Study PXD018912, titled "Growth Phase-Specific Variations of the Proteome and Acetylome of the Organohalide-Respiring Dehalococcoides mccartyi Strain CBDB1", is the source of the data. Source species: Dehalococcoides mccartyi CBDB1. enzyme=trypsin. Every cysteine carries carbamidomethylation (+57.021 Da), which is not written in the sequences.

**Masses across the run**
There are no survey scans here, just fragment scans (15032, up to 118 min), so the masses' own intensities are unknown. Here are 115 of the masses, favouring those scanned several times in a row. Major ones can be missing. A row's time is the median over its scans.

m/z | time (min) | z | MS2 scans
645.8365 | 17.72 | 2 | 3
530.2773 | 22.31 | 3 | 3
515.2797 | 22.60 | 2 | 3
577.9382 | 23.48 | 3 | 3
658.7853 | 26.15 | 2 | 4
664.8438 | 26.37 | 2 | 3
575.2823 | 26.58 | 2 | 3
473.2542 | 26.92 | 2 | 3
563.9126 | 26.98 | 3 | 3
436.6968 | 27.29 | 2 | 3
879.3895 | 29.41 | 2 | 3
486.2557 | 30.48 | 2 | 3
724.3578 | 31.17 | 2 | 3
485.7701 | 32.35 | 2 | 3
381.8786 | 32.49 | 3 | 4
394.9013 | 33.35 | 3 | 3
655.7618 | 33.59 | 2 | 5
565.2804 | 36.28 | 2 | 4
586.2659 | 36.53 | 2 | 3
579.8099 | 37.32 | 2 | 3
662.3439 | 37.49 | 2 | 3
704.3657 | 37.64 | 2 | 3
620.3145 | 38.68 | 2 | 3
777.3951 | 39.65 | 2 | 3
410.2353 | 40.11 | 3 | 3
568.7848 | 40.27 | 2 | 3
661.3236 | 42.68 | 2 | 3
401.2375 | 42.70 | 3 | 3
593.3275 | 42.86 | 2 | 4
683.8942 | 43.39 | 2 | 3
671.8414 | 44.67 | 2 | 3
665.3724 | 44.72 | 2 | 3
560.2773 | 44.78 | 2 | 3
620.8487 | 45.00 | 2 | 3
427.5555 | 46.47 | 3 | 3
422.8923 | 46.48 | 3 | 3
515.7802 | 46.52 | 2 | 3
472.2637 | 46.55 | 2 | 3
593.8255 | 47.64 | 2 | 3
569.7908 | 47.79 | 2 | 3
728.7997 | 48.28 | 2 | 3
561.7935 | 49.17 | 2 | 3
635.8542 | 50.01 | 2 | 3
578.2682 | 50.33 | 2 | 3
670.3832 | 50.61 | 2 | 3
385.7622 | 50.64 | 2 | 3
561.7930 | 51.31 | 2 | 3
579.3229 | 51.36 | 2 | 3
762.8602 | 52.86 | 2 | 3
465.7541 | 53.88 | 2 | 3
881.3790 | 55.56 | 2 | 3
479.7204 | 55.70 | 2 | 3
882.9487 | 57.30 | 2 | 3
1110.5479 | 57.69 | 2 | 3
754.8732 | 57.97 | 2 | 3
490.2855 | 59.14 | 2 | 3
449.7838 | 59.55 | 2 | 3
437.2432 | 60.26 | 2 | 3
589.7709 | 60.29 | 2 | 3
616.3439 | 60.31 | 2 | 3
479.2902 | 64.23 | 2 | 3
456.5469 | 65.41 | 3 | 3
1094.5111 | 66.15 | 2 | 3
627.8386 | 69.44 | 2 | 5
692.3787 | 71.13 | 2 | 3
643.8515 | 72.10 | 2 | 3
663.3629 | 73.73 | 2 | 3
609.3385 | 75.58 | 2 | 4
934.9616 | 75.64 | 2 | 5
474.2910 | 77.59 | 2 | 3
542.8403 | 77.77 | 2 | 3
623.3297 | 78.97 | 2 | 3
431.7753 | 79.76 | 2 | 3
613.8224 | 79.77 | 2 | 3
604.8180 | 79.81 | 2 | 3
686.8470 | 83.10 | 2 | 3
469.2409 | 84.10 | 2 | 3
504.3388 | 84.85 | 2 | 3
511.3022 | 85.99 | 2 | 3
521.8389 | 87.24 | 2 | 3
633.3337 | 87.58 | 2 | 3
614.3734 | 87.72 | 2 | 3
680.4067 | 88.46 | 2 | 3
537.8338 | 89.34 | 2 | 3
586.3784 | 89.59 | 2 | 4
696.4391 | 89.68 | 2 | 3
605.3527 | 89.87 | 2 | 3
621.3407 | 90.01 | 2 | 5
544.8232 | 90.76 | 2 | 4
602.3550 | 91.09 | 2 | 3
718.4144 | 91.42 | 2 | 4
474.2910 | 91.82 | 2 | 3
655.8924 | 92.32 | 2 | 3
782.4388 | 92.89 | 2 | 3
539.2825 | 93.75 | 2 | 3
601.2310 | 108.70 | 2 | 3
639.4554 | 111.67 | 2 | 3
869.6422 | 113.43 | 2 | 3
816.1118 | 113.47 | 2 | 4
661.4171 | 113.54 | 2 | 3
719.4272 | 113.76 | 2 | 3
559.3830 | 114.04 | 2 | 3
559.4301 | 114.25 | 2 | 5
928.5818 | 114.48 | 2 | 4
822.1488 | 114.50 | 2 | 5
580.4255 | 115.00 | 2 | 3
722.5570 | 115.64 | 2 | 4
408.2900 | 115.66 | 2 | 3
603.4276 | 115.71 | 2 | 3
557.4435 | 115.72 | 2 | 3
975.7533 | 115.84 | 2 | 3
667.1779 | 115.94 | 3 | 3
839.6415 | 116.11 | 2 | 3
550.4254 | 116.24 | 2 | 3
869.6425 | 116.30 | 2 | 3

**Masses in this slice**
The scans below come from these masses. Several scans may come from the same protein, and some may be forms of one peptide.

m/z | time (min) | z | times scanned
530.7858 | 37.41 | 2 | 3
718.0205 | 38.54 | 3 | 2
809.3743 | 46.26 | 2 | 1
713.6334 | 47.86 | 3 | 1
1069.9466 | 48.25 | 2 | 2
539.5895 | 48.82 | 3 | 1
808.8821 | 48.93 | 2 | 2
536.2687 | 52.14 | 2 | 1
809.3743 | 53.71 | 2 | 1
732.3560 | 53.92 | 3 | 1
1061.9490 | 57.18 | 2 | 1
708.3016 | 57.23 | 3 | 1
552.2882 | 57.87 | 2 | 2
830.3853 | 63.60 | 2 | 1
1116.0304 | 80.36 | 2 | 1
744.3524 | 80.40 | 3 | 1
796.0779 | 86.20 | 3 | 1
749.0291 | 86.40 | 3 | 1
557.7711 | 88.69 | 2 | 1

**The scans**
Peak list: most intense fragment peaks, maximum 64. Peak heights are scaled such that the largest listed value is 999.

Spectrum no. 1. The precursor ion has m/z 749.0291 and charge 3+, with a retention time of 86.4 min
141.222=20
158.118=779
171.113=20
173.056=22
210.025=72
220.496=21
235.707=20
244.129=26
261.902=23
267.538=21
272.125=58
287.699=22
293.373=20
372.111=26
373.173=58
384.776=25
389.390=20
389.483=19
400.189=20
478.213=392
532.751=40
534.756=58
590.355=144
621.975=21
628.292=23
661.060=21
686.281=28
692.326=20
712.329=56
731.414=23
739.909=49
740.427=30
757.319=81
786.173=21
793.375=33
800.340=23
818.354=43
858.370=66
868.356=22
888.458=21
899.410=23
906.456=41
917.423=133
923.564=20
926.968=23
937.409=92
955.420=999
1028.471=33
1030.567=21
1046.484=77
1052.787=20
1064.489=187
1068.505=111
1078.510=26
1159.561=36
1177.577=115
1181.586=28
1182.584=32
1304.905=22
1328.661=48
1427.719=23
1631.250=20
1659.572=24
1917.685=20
Peptide call: DGVTSQTEVFLLPTACSYEK - confident
Peaks accounted for: b2 173.056 | a3 244.129 | b3 272.125 | b4 373.173 | y8²⁺ 478.213 | y9²⁺ 534.756 | y5 686.281 | y6 757.319 | b8-H2O 800.340 | b8 818.354 | y7 858.370 | b9-H2O 899.410 | b9 917.423 | y8-H2O 937.409 | y8 955.420 | b10-H2O 1046.484 | b10 1064.489 | y9 1068.505 | b11-H2O 1159.561 | b11 1177.577 | y10 1181.586 | y10 isotope 1182.584 | y11 1328.661 | y12 1427.719

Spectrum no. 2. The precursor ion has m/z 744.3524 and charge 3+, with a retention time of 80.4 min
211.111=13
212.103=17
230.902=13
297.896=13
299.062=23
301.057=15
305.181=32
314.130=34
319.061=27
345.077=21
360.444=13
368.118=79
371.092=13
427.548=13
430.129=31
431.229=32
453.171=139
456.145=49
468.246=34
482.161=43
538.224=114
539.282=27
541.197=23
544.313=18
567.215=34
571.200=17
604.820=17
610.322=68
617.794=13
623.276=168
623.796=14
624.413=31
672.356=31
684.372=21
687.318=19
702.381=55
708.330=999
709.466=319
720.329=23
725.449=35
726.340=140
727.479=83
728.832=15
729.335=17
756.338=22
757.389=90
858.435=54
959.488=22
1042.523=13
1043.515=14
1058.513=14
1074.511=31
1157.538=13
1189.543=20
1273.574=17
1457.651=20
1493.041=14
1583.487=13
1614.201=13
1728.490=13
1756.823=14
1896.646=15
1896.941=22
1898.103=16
Peptide call: LPGYLSAPNEDDTTFAAYASK - confident
Peaks accounted for: y3 305.181 | b4 431.229 | y4 468.246 | y5 539.282 | b5 544.313 | y6 610.322 | b7-H2O 684.372 | b7 702.381 | y14-H2O²⁺ 756.338 | y7 757.389 | y8 858.435 | y9 959.488 | b10 1042.523 | y10 1074.511 | b11 1157.538 | y11 1189.543 | b14-NH3 1457.651

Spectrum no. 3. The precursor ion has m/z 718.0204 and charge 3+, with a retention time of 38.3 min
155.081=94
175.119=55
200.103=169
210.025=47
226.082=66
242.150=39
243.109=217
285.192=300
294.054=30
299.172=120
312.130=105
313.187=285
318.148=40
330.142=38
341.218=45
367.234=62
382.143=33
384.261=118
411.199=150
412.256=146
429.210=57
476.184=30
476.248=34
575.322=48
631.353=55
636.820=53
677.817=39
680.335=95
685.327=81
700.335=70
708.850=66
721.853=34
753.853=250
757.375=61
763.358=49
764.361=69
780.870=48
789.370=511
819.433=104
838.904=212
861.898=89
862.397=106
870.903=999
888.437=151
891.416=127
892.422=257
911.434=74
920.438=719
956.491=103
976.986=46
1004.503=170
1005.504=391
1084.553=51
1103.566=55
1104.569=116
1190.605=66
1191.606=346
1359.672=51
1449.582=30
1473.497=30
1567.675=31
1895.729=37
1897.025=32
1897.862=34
Peptide call: AGAIVYAM[+15.9949]SSTQHTSGAQTVR - confident
Peaks accounted for: y1 175.119 | b3 200.103 | GAI internal 242.150 | a4 285.192 | b4 313.187 | GAIV internal 341.218 | YAM[+15.9949] internal 382.143 | a5 384.261 | b5 412.256 | b6 575.322 | y6 631.353 | y12²⁺ 636.820 | y13²⁺ 680.335 | y14-CH4SO²⁺ 721.853 | y14²⁺ 753.853 | y15-CH4SO²⁺ 757.375 | y15²⁺ 789.370 | y8 819.433 | y16-CH4SO²⁺ 838.904 | y16-H2O²⁺ 861.898 | y16-H2O²⁺ isotope 862.397 | y16²⁺ 870.903 | y17-CH4SO²⁺ 888.437 | y17-H2O²⁺ 911.434 | y17²⁺ 920.438 | y9 956.491 | y18²⁺ 976.986 | b11-CH4SO 1004.503 | y10 1084.553 | y13 1359.672

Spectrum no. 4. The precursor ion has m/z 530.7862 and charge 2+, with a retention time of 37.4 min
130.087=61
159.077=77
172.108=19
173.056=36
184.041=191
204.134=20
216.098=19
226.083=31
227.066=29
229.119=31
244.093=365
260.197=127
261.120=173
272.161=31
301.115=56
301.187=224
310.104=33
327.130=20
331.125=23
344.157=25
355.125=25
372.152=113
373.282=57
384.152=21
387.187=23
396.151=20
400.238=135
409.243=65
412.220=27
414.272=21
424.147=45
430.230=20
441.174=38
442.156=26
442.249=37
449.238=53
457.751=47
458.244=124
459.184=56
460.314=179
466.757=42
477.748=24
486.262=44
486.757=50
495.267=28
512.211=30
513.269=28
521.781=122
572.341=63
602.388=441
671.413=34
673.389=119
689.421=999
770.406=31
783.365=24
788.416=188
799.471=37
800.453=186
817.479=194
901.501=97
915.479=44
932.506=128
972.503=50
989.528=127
Peptide call: AGDQSAASLLK - confident
Peaks accounted for: y1-NH3 130.087 | SA internal 159.077 | GD internal 173.056 | a3 216.098 | b3-H2O 226.083 | b3 244.093 | y2 260.197 | ASL internal 272.161 | GDQ internal 301.115 | DQS internal 331.125 | a4 344.157 | b4-NH3 355.125 | b4 372.152 | y3 373.282 | y8-H2O²⁺ 400.238 | y8²⁺ 409.243 | b5-H2O 441.174 | b5-NH3 442.156 | y9-H2O²⁺ 457.751 | y9-NH3²⁺ 458.244 | b5 459.184 | y4 460.314 | y9²⁺ 466.757 | y10-H2O²⁺ 486.262 | y10-NH3²⁺ 486.757 | y10²⁺ 495.267 | b6-H2O 512.211 | precursor-H2O²⁺ 521.781 | y6 602.388 | y7-H2O 671.413 | y7 689.421 | b9-H2O 783.365 | y8-H2O 799.471 | y8-NH3 800.453 | y8 817.479 | y9-NH3 915.479 | y9 932.506 | y10-NH3 972.503 | y10 989.528

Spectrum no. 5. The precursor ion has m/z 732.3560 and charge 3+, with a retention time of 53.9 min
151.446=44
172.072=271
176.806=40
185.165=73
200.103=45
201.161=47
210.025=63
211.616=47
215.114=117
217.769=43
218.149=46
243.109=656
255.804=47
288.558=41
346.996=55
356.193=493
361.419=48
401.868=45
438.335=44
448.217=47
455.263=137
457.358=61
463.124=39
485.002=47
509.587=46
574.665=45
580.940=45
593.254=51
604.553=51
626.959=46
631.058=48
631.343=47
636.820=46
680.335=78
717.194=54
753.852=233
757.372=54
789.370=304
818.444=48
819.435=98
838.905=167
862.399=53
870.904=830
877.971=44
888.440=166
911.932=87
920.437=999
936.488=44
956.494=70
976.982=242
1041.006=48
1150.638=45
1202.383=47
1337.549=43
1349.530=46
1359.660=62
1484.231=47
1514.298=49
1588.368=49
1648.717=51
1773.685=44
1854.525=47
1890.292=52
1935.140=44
Against scan 3, the neutral mass is about 43.01 Da heavier. The peaks in common include that scan's y12²⁺, y13, y13²⁺, y14²⁺, y15²⁺, y16²⁺, y17²⁺ and y18²⁺. Moved by the same mass: scan 3's b3 to 243.109, b4 to 356.193, b5 to 455.263.
Peptide call: [+43.0058]-AGAIVYAM[+15.9949]SSTQHTSGAQTVR - probable
Peaks accounted for: b2 172.072 | AQ internal 200.103 | a3 215.114 | b3 243.109 | b4 356.193 | b5 455.263 | y12²⁺ 636.820 | y13²⁺ 680.335 | y14²⁺ 753.852 | y15-CH4SO²⁺ 757.372 | y15²⁺ 789.370 | y8 819.435 | y16-CH4SO²⁺ 838.905 | y16-NH3²⁺ 862.399 | y16²⁺ 870.904 | y17-CH4SO²⁺ 888.440 | y17-NH3²⁺ 911.932 | y17²⁺ 920.437 | y9 956.494 | y18²⁺ 976.982 | y20²⁺ 1041.006 | y13 1359.660

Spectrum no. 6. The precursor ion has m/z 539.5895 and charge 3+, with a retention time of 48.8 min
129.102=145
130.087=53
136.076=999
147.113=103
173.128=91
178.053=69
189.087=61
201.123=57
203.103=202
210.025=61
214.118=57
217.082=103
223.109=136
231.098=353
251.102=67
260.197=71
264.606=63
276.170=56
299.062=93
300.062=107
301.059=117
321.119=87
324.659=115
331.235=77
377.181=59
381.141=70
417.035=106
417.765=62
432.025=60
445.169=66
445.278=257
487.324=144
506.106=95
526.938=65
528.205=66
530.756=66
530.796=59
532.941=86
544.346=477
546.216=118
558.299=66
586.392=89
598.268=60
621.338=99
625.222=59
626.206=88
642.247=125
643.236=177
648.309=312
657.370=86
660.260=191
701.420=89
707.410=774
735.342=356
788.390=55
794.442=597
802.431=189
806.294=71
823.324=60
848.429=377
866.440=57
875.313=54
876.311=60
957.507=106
Peptide call: TDNNTNYSYVNAIK - confident
Peaks accounted for: y1-H2O 129.102 | y1-NH3 130.087 | Imm-Y 136.076 | y1 147.113 | a2 189.087 | VN internal 214.118 | b2 217.082 | YS-CO internal 223.109 | YS internal 251.102 | y2 260.197 | y3 331.235 | YVN internal 377.181 | b4 445.169 | y4 445.278 | b5-H2O 528.205 | y5 544.346 | b5 546.216 | b6-H2O 642.247 | b6-NH3 643.236 | b6 660.260 | y6 707.410 | y7 794.442 | b7-NH3 806.294 | b7 823.324 | y8 957.507

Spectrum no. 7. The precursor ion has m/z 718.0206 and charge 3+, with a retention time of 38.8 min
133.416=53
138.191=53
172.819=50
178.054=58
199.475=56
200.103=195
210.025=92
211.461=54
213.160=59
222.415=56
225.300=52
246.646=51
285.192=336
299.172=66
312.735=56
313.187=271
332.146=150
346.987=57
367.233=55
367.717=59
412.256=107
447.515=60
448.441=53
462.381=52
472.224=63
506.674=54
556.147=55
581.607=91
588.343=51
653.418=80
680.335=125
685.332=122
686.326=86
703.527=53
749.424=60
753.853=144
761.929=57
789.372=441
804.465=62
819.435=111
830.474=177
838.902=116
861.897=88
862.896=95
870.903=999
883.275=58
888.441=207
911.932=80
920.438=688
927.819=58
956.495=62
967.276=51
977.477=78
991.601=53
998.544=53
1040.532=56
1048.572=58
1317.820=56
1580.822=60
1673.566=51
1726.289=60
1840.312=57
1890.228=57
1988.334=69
The same precursor as scan 3. Shared peaks include scan 3's b5, y8, y9, y13²⁺, y14²⁺, y15²⁺, y16²⁺ and y17²⁺.
Peptide call: AGAIVYAM[+15.9949]SSTQHTSGAQTVR - probable
Peaks accounted for: b3 200.103 | IV internal 213.160 | a4 285.192 | b4 313.187 | b5 412.256 | y13²⁺ 680.335 | y14²⁺ 753.853 | y15²⁺ 789.372 | y8 819.435 | y16-CH4SO²⁺ 838.902 | y16-H2O²⁺ 861.897 | y16²⁺ 870.903 | y17-CH4SO²⁺ 888.441 | y17-NH3²⁺ 911.932 | y17²⁺ 920.438 | y9 956.495

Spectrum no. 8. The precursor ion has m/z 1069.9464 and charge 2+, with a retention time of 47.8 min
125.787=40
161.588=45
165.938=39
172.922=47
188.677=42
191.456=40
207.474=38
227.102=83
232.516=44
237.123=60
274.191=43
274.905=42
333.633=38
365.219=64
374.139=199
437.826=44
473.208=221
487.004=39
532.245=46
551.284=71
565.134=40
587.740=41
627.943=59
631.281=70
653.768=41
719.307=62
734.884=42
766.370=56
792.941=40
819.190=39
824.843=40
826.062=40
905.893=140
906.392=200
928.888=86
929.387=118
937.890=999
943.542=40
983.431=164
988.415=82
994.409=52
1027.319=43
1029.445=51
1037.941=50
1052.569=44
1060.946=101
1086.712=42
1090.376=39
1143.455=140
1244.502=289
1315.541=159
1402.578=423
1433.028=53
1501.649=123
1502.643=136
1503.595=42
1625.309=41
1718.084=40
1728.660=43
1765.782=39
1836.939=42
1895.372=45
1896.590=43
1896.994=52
Peptide call: YTPEM[+15.9949]VSATCGCSQADFAK - confident
Peaks accounted for: PE internal 227.102 | a2 237.123 | y3 365.219 | PEM[+15.9949] internal 374.139 | b4-H2O 473.208 | y5 551.284 | PEM[+15.9949]VSA internal 631.281 | b6-H2O 719.307 | y7 766.370 | y15²⁺ 824.843 | y17-CH4SO²⁺ 905.893 | y17-CH4SO²⁺ isotope 906.392 | y17-H2O²⁺ 928.888 | y17-NH3²⁺ 929.387 | y17²⁺ 937.890 | y9 983.431 | y18²⁺ 988.415 | precursor-CH4SO²⁺ 1037.941 | precursor-H2O²⁺ 1060.946 | y10 1143.455 | y11 1244.502 | y12 1315.541 | y13 1402.578 | y14 1501.649 | y14 isotope 1502.643

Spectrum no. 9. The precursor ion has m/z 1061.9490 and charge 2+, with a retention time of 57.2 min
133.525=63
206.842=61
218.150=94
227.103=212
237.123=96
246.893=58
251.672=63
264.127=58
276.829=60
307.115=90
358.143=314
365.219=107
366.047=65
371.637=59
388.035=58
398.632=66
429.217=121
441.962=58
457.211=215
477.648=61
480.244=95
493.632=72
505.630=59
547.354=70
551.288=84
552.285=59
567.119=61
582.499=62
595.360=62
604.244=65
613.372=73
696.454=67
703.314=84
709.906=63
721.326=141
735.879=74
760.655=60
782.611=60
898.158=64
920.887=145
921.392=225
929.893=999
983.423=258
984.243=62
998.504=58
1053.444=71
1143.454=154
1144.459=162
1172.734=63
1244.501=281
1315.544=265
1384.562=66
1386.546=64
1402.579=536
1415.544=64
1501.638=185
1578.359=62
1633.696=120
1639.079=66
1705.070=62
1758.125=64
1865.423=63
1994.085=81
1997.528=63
Compared with scan 8, the neutral mass is about 15.99 Da lighter. The peaks in common include that scan's y3, y5, y9, y10, y11, y12, y13 and y14. Shifted by that mass, divided by the ion's charge: that scan's y17²⁺ to 929.893.
Peptide call: YTPEMVSATCGCSQADFAK - confident
Peaks accounted for: y2 218.150 | PE internal 227.103 | a2 237.123 | PEM internal 358.143 | y3 365.219 | PEMV internal 457.211 | y4 480.244 | y5 551.288 | b5-H2O 604.244 | b6-H2O 703.314 | b6 721.326 | y17-H2O²⁺ 920.887 | y17-NH3²⁺ 921.392 | y17²⁺ 929.893 | y9 983.423 | precursor-NH3²⁺ 1053.444 | y10 1143.454 | y10 isotope 1144.459 | y11 1244.501 | y12 1315.544 | y13-H2O 1384.562 | y13 1402.579 | y14 1501.638

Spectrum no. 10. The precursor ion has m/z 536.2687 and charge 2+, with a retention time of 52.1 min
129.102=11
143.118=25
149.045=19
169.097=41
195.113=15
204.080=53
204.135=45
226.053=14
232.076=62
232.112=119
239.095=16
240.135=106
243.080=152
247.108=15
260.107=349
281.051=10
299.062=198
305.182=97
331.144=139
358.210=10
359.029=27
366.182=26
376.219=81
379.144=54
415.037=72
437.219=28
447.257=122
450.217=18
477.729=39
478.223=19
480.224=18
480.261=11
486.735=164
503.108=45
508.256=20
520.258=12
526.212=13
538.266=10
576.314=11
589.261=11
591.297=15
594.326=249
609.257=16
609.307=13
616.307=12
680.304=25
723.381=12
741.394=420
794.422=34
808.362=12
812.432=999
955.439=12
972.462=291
Peptide call: VCAFFAATGK - confident
Peaks accounted for: y1-H2O 129.102 | CA-CO internal 204.080 | y2 204.135 | CA internal 232.076 | a2 232.112 | b2 260.107 | y3 305.182 | b3 331.144 | y4-H2O 358.210 | AFF internal 366.182 | y4 376.219 | CAF internal 379.144 | AFFA internal 437.219 | y5 447.257 | y9-H2O²⁺ 477.729 | y9-NH3²⁺ 478.223 | y9²⁺ 486.735 | CAFF internal 526.212 | y6-H2O 576.314 | y6 594.326 | y7-H2O 723.381 | y7 741.394 | y8-H2O 794.422 | y8 812.432 | y9-NH3 955.439 | y9 972.462

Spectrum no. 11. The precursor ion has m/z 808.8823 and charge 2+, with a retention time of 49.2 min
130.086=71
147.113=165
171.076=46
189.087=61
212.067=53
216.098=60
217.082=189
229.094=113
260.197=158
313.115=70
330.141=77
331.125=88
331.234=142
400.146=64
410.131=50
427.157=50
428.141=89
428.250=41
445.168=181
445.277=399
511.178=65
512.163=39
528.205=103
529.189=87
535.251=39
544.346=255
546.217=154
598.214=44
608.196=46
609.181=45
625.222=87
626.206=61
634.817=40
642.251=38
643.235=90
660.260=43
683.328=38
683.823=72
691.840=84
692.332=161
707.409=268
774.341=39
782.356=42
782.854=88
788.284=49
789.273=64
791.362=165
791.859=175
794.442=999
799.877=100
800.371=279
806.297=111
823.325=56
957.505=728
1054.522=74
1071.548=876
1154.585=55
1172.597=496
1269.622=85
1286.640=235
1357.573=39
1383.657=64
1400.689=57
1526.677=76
Same neutral mass as scan 6, in a different charge state and at about the same time. The peaks in common include scan 6's y1, y2, y3, y4, y5, y6, y7 and y8.
Peptide call: TDNNTNYSYVNAIK - confident
Peaks accounted for: y1-NH3 130.086 | y1 147.113 | a2 189.087 | NT internal 216.098 | b2 217.082 | NN internal 229.094 | y2 260.197 | b3-H2O 313.115 | NNT internal 330.141 | b3 331.125 | y3 331.234 | b4-H2O 427.157 | b4-NH3 428.141 | y4-NH3 428.250 | b4 445.168 | y4 445.277 | b5-H2O 528.205 | b5-NH3 529.189 | y5 544.346 | b5 546.217 | y11-H2O²⁺ 634.817 | b6-H2O 642.251 | b6-NH3 643.235 | b6 660.260 | y12-H2O²⁺ 691.840 | y12-NH3²⁺ 692.332 | y6 707.409 | y7 794.442 | precursor-H2O²⁺ 799.877 | precursor-NH3²⁺ 800.371 | b7-NH3 806.297 | b7 823.325 | y8 957.505 | y9-NH3 1054.522 | y9 1071.548 | y10-H2O 1154.585 | y10 1172.597 | y11-NH3 1269.622 | y11 1286.640 | b12 1357.573 | y12-NH3 1383.657 | y12 1400.689

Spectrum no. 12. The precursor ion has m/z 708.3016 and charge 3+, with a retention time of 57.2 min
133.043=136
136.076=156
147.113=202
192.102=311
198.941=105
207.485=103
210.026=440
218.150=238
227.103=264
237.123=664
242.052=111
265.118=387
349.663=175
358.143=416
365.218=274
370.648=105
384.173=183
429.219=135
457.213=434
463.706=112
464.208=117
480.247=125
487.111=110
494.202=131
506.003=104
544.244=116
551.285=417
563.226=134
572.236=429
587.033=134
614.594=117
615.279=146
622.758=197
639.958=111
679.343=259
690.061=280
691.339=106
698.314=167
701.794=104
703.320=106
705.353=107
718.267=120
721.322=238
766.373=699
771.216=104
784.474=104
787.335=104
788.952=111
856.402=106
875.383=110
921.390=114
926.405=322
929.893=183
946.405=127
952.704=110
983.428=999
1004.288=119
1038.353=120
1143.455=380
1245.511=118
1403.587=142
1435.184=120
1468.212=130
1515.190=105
The same neutral mass as scan 9, in a different charge state and at about the same time. The peaks in common include scan 9's b6, y2, y3, y4, y5, y9, y10 and y17²⁺.
Peptide call: YTPEMVSATCGCSQADFAK - confident
Peaks accounted for: Imm-C(cam) 133.043 | Imm-Y 136.076 | y1 147.113 | y2 218.150 | PE internal 227.103 | a2 237.123 | b2 265.118 | PEM internal 358.143 | y3 365.218 | PEMV internal 457.213 | y8²⁺ 463.706 | y8²⁺ isotope 464.208 | y4 480.247 | PEMVS internal 544.244 | y5 551.285 | y10-H2O²⁺ 563.226 | y10²⁺ 572.236 | PEMVSA internal 615.279 | y11²⁺ 622.758 | y6 679.343 | y13²⁺ 701.794 | b6-H2O 703.320 | b6 721.322 | y7 766.373 | y17-NH3²⁺ 921.390 | y8 926.405 | y17²⁺ 929.893 | y9 983.428 | y10 1143.455

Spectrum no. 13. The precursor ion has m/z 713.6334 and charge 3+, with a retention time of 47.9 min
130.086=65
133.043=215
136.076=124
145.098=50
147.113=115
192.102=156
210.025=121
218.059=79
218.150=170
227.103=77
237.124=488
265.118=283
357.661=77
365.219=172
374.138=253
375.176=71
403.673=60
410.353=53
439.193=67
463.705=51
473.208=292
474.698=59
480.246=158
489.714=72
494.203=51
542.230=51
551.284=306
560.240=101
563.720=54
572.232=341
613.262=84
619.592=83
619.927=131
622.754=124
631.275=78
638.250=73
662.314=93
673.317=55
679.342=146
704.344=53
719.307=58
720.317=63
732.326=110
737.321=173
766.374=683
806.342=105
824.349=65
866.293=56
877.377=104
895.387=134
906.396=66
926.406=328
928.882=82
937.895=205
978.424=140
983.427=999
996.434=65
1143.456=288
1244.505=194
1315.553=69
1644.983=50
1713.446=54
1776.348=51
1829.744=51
Same neutral mass as scan 8, in a different charge state and at about the same time. The peaks in common include scan 8's y3, y5, y7, y9, y10, y11, y12 and y17²⁺.
Peptide call: YTPEM[+15.9949]VSATCGCSQADFAK - confident
Peaks accounted for: y1-NH3 130.086 | Imm-C(cam) 133.043 | Imm-Y 136.076 | y1 147.113 | CG internal 218.059 | y2 218.150 | PE internal 227.103 | a2 237.124 | b2 265.118 | y3 365.219 | PEM[+15.9949] internal 374.138 | y7-NH3²⁺ 375.176 | y8²⁺ 463.705 | b4-H2O 473.208 | y4 480.246 | y5 551.284 | PEM[+15.9949]VS internal 560.240 | y10-NH3²⁺ 563.720 | y10²⁺ 572.232 | y11²⁺ 622.754 | PEM[+15.9949]VSA internal 631.275 | b5 638.250 | y6-NH3 662.314 | b6-CH4SO 673.317 | y6 679.342 | b6-H2O 719.307 | b6 737.321 | y7 766.374 | b7-H2O 806.342 | b7 824.349 | b8-H2O 877.377 | b8 895.387 | y8 926.406 | y17-H2O²⁺ 928.882 | y17²⁺ 937.895 | b9-H2O 978.424 | y9 983.427 | b9 996.434 | y10 1143.456 | y11 1244.505 | y12 1315.553

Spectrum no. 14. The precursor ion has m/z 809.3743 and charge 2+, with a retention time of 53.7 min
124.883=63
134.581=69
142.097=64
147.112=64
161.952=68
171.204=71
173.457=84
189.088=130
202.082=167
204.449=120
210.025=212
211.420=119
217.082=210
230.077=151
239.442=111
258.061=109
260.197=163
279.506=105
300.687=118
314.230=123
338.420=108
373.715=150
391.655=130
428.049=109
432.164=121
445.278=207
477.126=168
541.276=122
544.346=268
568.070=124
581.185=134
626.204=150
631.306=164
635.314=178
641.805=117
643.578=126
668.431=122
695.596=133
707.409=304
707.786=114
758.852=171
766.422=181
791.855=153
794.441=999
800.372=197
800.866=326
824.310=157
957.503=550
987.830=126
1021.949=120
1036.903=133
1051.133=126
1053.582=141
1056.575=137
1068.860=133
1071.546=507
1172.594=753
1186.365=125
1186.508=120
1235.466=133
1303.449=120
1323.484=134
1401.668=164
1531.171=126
Compared with scan 11, the neutral mass is about 0.98 Da heavier. Recurring here: scan 11's y2, y4, y5, y6, y7, y8, y9 and y10. Shifted by that mass: that scan's b7 to 824.310, y12 to 1401.668.
Peptide call: TDNN[+0.9840]TNYSYVNAIK - possible / TDN[+0.9840]NTNYSYVNAIK - possible
Peaks accounted for (first sequence): y1 147.112 | a2 189.088 | DN-CO internal 202.082 | b2 217.082 | DN internal 230.077 | y2 260.197 | y4 445.278 | y5 544.346 | y11-H2O²⁺ 635.314 | y6 707.409 | y13²⁺ 758.852 | y7 794.441 | precursor-H2O²⁺ 800.372 | precursor-NH3²⁺ 800.866 | b7 824.310 | y8 957.503 | y9 1071.546 | y10 1172.594 | y12 1401.668

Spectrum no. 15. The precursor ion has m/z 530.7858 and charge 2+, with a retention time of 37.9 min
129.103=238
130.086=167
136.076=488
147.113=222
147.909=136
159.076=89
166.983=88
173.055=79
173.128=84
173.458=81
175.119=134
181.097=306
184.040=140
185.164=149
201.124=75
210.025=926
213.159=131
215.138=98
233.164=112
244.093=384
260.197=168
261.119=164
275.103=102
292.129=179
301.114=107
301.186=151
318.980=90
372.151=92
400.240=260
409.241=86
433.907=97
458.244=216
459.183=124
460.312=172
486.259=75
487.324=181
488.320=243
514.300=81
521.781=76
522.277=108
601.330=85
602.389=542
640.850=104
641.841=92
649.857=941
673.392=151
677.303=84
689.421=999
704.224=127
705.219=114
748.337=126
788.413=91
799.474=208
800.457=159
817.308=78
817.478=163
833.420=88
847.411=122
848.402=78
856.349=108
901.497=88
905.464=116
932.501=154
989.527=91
The same precursor as scan 4. Shared peaks include that scan's y2, y4, y6, y7, y8, y8²⁺, y9 and y10.
Peptide call: AGDQSAASLLK - confident
Peaks accounted for: y1-H2O 129.103 | y1-NH3 130.086 | y1 147.113 | b3 244.093 | y2 260.197 | GDQ internal 301.114 | b4 372.151 | y8-H2O²⁺ 400.240 | y8²⁺ 409.241 | y9-NH3²⁺ 458.244 | b5 459.183 | y4 460.312 | y10-H2O²⁺ 486.259 | precursor-H2O²⁺ 521.781 | precursor-NH3²⁺ 522.277 | y6 602.389 | y7 689.421 | y8-H2O 799.474 | y8-NH3 800.457 | y8 817.478 | y9 932.501 | y10 989.527

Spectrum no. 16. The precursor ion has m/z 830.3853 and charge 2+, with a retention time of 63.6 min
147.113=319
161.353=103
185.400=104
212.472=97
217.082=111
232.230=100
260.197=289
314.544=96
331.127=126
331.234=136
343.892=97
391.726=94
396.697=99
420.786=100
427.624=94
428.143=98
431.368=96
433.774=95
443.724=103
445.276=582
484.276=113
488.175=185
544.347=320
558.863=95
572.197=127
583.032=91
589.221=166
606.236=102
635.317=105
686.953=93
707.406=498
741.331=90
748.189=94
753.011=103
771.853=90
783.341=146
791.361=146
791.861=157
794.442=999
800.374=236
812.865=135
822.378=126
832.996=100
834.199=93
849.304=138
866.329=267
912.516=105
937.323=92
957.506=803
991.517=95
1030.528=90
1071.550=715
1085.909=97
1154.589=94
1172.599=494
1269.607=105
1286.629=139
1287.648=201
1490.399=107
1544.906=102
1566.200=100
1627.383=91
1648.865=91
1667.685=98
Against scan 11, this peptide measures about 43.01 Da heavier. Recurring here: that scan's y4, y5, y6, y7, y8, y9, y10 and y11. Shifted by that mass: scan 11's b4 to 488.175, b5 to 589.221, b7 to 866.329.
Peptide call: [+43.0058]-TDNNTNYSYVNAIK - possible
Peaks accounted for: y1 147.113 | y2 260.197 | y3 331.234 | y4 445.276 | b4 488.175 | y5 544.347 | b5-NH3 572.197 | b5 589.221 | y6 707.406 | y7 794.442 | b7-NH3 849.304 | b7 866.329 | y8 957.506 | y9 1071.550 | y10-H2O 1154.589 | y10 1172.599 | y11-NH3 1269.607 | y11 1286.629

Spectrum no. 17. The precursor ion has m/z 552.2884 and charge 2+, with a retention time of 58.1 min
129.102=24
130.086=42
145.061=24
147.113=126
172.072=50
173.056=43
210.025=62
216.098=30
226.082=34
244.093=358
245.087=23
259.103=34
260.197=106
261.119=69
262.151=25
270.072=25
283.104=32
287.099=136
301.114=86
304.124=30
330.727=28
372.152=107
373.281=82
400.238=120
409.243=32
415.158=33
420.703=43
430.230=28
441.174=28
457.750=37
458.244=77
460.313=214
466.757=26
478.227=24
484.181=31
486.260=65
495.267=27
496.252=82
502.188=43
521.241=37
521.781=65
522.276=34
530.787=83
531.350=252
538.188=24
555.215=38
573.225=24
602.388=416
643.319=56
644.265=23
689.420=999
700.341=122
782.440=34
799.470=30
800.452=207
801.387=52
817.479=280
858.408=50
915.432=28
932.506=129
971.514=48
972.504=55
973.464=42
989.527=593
Compared with scan 4, the neutral mass is about 43.00 Da heavier. The peaks in common include that scan's y6, y7, y8, y8²⁺, y9, y9²⁺, y10 and y10²⁺. Shifted by that mass: scan 4's b3 to 287.099, b4 to 415.158, b5 to 502.188.
Peptide call: [+43.0058]-AGDQSAASLLK - likely
Peaks accounted for: y1-H2O 129.102 | y1-NH3 130.086 | GD-CO internal 145.061 | y1 147.113 | b2 172.072 | GD internal 173.056 | QS internal 216.098 | DQ internal 244.093 | a3 259.103 | y2 260.197 | b3 287.099 | GDQ internal 301.114 | y3 373.281 | y8-H2O²⁺ 400.238 | y8²⁺ 409.243 | b4 415.158 | y9-H2O²⁺ 457.750 | y9-NH3²⁺ 458.244 | y4 460.313 | y9²⁺ 466.757 | b5-H2O 484.181 | y10-H2O²⁺ 486.260 | y10²⁺ 495.267 | b5 502.188 | y5 531.350 | b6-H2O 555.215 | b6 573.225 | y6 602.388 | b7 644.265 | y7 689.420 | y8-H2O 799.470 | y8-NH3 800.452 | y8 817.479 | y9 932.506 | y10-H2O 971.514 | y10-NH3 972.504 | y10 989.527

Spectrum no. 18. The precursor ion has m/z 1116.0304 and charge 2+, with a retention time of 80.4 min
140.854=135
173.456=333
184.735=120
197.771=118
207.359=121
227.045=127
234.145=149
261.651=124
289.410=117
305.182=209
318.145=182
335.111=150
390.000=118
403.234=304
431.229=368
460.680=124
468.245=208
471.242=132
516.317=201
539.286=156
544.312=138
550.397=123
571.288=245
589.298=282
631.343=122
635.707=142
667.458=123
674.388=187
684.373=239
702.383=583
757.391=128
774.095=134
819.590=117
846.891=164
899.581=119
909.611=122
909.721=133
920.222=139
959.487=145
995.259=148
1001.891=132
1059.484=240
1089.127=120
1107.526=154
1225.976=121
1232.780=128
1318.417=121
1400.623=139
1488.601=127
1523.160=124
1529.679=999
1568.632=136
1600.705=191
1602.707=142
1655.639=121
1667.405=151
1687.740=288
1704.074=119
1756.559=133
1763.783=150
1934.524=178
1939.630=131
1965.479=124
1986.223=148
Same neutral mass as scan 2, in a different charge state and at about the same time. Shared peaks include that scan's b4, b5, b7, y3, y4, y5, y7 and y9.
Peptide call: LPGYLSAPNEDDTTFAAYASK - confident
Peaks accounted for: y2 234.145 | y3 305.182 | PGY internal 318.145 | a4 403.234 | b4 431.229 | y4 468.245 | a5 516.317 | y5 539.286 | b5 544.312 | PGYLSA internal 589.298 | b6 631.343 | a7 674.388 | b7-H2O 684.373 | b7 702.383 | y7 757.391 | y9 959.487 | y20²⁺ 1059.484 | precursor-NH3²⁺ 1107.526 | y14 1529.679 | y15 1600.705 | y16 1687.740

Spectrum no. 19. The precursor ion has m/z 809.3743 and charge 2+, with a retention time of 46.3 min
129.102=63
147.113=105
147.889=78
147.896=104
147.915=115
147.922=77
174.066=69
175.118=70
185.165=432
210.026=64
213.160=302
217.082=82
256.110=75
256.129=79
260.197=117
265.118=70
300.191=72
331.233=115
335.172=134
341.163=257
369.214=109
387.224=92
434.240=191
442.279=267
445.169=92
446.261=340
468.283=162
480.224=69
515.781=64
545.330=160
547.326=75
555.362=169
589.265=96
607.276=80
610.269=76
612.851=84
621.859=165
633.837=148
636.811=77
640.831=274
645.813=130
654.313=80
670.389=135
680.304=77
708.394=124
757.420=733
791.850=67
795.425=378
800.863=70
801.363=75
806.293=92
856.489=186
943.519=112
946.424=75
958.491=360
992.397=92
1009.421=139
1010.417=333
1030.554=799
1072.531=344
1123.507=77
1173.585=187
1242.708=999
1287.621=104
Compared with scan 11, this peptide measures about 0.98 Da heavier. Recurring here: that scan's b2, b4, y1, y2 and y3. Moved by the same mass: scan 11's y4 to 446.261, y5 to 545.330, y6 to 708.394, y7 to 795.425, y8 to 958.491.
Peptide call: TDNNTNYSYVN[+0.9840]AIK - confident
Peaks accounted for: y1-H2O 129.102 | y1 147.113 | b2 217.082 | y2 260.197 | y3 331.233 | b4 445.169 | y4 446.261 | y5 545.330 | y6 708.394 | y7 795.425 | precursor-NH3²⁺ 800.863 | precursor-NH3²⁺ isotope 801.363 | b7-NH3 806.293 | y8 958.491 | y9 1072.531 | y10 1173.585 | y11 1287.621

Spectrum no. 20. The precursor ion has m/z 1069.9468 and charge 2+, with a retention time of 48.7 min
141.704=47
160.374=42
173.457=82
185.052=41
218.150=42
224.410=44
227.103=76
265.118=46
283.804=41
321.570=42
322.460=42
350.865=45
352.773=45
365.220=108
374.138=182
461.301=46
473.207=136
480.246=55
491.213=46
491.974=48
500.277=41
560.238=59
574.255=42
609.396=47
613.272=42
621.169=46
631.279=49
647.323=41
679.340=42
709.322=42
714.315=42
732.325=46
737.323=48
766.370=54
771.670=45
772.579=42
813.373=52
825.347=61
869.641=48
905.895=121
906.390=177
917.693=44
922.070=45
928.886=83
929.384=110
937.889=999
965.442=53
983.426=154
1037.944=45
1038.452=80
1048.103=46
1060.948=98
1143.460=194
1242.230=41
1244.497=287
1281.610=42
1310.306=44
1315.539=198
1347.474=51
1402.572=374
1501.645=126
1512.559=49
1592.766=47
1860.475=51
The same neutral mass as scan 13, at another charge. Shared peaks include scan 13's y4, y6, y7, y9, y10, y11, y12 and y17²⁺.
Peptide call: YTPEM[+15.9949]VSATCGCSQADFAK - confident
Peaks accounted for: y2 218.150 | PE internal 227.103 | b2 265.118 | y3 365.220 | PEM[+15.9949] internal 374.138 | b4-H2O 473.207 | y4 480.246 | b4 491.213 | PEM[+15.9949]VS internal 560.238 | b5-CH4SO 574.255 | PEM[+15.9949]VSA internal 631.279 | y6 679.340 | a6 709.322 | b6 737.323 | y7 766.370 | y17-CH4SO²⁺ 905.895 | y17-CH4SO²⁺ isotope 906.390 | y17-H2O²⁺ 928.886 | y17-NH3²⁺ 929.384 | y17²⁺ 937.889 | y9 983.426 | precursor-CH4SO²⁺ 1037.944 | precursor-CH4SO²⁺ isotope 1038.452 | precursor-H2O²⁺ 1060.948 | y10 1143.460 | y11 1244.497 | y12 1315.539 | y13 1402.572 | y14 1501.645

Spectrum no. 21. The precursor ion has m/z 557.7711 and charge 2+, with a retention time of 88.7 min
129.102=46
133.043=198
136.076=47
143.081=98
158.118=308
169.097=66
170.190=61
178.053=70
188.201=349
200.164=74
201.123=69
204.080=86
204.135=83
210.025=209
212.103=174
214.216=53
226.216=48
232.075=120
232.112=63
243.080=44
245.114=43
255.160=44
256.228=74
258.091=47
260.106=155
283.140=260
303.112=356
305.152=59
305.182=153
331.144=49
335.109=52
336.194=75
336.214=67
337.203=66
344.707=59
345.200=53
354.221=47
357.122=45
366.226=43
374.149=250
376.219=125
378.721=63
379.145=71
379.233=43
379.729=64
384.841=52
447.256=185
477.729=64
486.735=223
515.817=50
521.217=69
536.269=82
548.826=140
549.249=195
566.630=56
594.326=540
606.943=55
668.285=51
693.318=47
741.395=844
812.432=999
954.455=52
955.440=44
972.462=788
Against scan 10, the neutral mass is about 43.00 Da heavier. The peaks in common include that scan's y3, y4, y5, y6, y7, y8, y9 and y9²⁺. Shifted by that mass: that scan's b2 to 303.112, b3 to 374.149.
Peptide call: [+43.0058]-VCAFFAATGK - probable
Peaks accounted for: y1-H2O 129.102 | Imm-C(cam) 133.043 | b1 143.081 | CA-CO internal 204.080 | y2 204.135 | CA internal 232.075 | b2 303.112 | y3 305.182 | b3 374.149 | y4 376.219 | CAF internal 379.145 | y5 447.256 | y9-H2O²⁺ 477.729 | y9²⁺ 486.735 | b4 521.217 | y6 594.326 | b5 668.285 | y7 741.395 | y8 812.432 | y9-H2O 954.455 | y9-NH3 955.440 | y9 972.462

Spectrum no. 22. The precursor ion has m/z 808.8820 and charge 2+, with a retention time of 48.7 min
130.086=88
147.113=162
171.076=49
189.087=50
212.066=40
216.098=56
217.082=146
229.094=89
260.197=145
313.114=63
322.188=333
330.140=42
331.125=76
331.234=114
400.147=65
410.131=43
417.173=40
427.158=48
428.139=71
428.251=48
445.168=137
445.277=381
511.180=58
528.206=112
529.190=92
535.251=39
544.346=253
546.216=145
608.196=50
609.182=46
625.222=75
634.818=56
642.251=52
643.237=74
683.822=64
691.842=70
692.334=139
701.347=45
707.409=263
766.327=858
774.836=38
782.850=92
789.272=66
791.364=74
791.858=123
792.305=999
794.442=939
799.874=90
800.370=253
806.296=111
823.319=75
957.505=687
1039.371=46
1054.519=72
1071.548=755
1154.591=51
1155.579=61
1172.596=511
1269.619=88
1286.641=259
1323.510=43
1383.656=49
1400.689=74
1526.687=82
The same precursor as scan 11. The peaks in common include that scan's y5, y6, y7, y8, y9, y10, y11 and y12.
Peptide call: TDNNTNYSYVNAIK - confident
Peaks accounted for: y1-NH3 130.086 | y1 147.113 | a2 189.087 | NT internal 216.098 | b2 217.082 | NN internal 229.094 | y2 260.197 | b3-H2O 313.114 | NNT internal 330.140 | b3 331.125 | y3 331.234 | a4 417.173 | b4-H2O 427.158 | b4-NH3 428.139 | y4-NH3 428.251 | b4 445.168 | y4 445.277 | b5-H2O 528.206 | b5-NH3 529.190 | y5 544.346 | b5 546.216 | y11-H2O²⁺ 634.818 | b6-H2O 642.251 | b6-NH3 643.237 | y12-H2O²⁺ 691.842 | y12-NH3²⁺ 692.334 | y6 707.409 | y7 794.442 | precursor-H2O²⁺ 799.874 | precursor-NH3²⁺ 800.370 | b7-NH3 806.296 | b7 823.319 | y8 957.505 | y9-NH3 1054.519 | y9 1071.548 | y10-H2O 1154.591 | y10-NH3 1155.579 | y10 1172.596 | y11-NH3 1269.619 | y11 1286.641 | y12-NH3 1383.656 | y12 1400.689

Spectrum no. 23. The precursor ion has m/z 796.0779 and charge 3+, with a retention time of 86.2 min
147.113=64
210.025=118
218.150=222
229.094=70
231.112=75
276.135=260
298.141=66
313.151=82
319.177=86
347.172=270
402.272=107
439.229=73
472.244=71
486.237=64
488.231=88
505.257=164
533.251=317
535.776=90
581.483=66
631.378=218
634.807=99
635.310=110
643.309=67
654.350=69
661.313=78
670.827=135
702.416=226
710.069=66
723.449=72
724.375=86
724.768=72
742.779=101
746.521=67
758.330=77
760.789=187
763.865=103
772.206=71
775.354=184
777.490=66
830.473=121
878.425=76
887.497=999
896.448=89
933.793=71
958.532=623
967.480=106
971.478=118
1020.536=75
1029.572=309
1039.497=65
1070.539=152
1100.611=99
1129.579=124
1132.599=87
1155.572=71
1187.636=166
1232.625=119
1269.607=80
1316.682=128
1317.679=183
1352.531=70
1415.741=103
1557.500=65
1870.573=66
Peptide call: GAFAWGANPVVESAAAGQATQALAK - confident
Peaks accounted for: y1 147.113 | y2 218.150 | b3 276.135 | a4 319.177 | b4 347.172 | y4 402.272 | a5 505.257 | b5 533.251 | y6 631.378 | b7 661.313 | y7 702.416 | b8-NH3 758.330 | b8 775.354 | y8 830.473 | y9 887.497 | y10 958.532 | b10 971.478 | y21²⁺ 1020.536 | y11 1029.572 | b11 1070.539 | y12 1100.611 | y23²⁺ 1129.579 | y13 1187.636 | y14 1316.682 | y14 isotope 1317.679 | y15 1415.741

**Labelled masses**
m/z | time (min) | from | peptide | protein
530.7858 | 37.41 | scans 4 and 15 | AGDQSAASLLK | fdnG
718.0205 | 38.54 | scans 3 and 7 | AGAIVYAM[+15.9949]SSTQHTSGAQTVR | fdnG
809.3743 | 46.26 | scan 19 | TDNNTNYSYVN[+0.9840]AIK | fdnG
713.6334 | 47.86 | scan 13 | YTPEM[+15.9949]VSATCGCSQADFAK | fdnG
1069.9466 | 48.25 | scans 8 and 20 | YTPEM[+15.9949]VSATCGCSQADFAK | fdnG
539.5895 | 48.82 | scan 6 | TDNNTNYSYVNAIK | fdnG
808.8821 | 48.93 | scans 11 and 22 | TDNNTNYSYVNAIK | fdnG
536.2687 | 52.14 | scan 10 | VCAFFAATGK | fdnG
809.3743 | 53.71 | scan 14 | TDNN[+0.9840]TNYSYVNAIK (site uncertain) | fdnG
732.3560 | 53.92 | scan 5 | [+43.0058]-AGAIVYAM[+15.9949]SSTQHTSGAQTVR | fdnG
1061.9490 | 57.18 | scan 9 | YTPEMVSATCGCSQADFAK | fdnG
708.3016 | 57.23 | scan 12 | YTPEMVSATCGCSQADFAK | fdnG
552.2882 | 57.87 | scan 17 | [+43.0058]-AGDQSAASLLK (uncertain) | fdnG, if the peptide is right
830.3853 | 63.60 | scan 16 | [+43.0058]-TDNNTNYSYVNAIK (uncertain) | fdnG, if the peptide is right
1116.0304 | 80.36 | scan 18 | LPGYLSAPNEDDTTFAAYASK | fdnG
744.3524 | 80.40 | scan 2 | LPGYLSAPNEDDTTFAAYASK | fdnG
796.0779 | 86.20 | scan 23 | GAFAWGANPVVESAAAGQATQALAK | fdnG
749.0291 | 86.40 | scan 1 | DGVTSQTEVFLLPTACSYEK | fdnG
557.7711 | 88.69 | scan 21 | [+43.0058]-VCAFFAATGK | fdnG

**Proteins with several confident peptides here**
- Scans 1, 2, 3, 4, 5, 6, 7, 8, 9, 10, 11, 12, 13, 14, 15, 18, 19, 20, 21, 22 and 23: 8 peptides of Formate dehydrogenase, major subunit (fdnG, A0A916KLL6). These scans cover residues 375-403, 407-427, 468-499, 520-533, 542-566 and 587-606 of its 993 residues. Scans 16 and 17 may belong here too.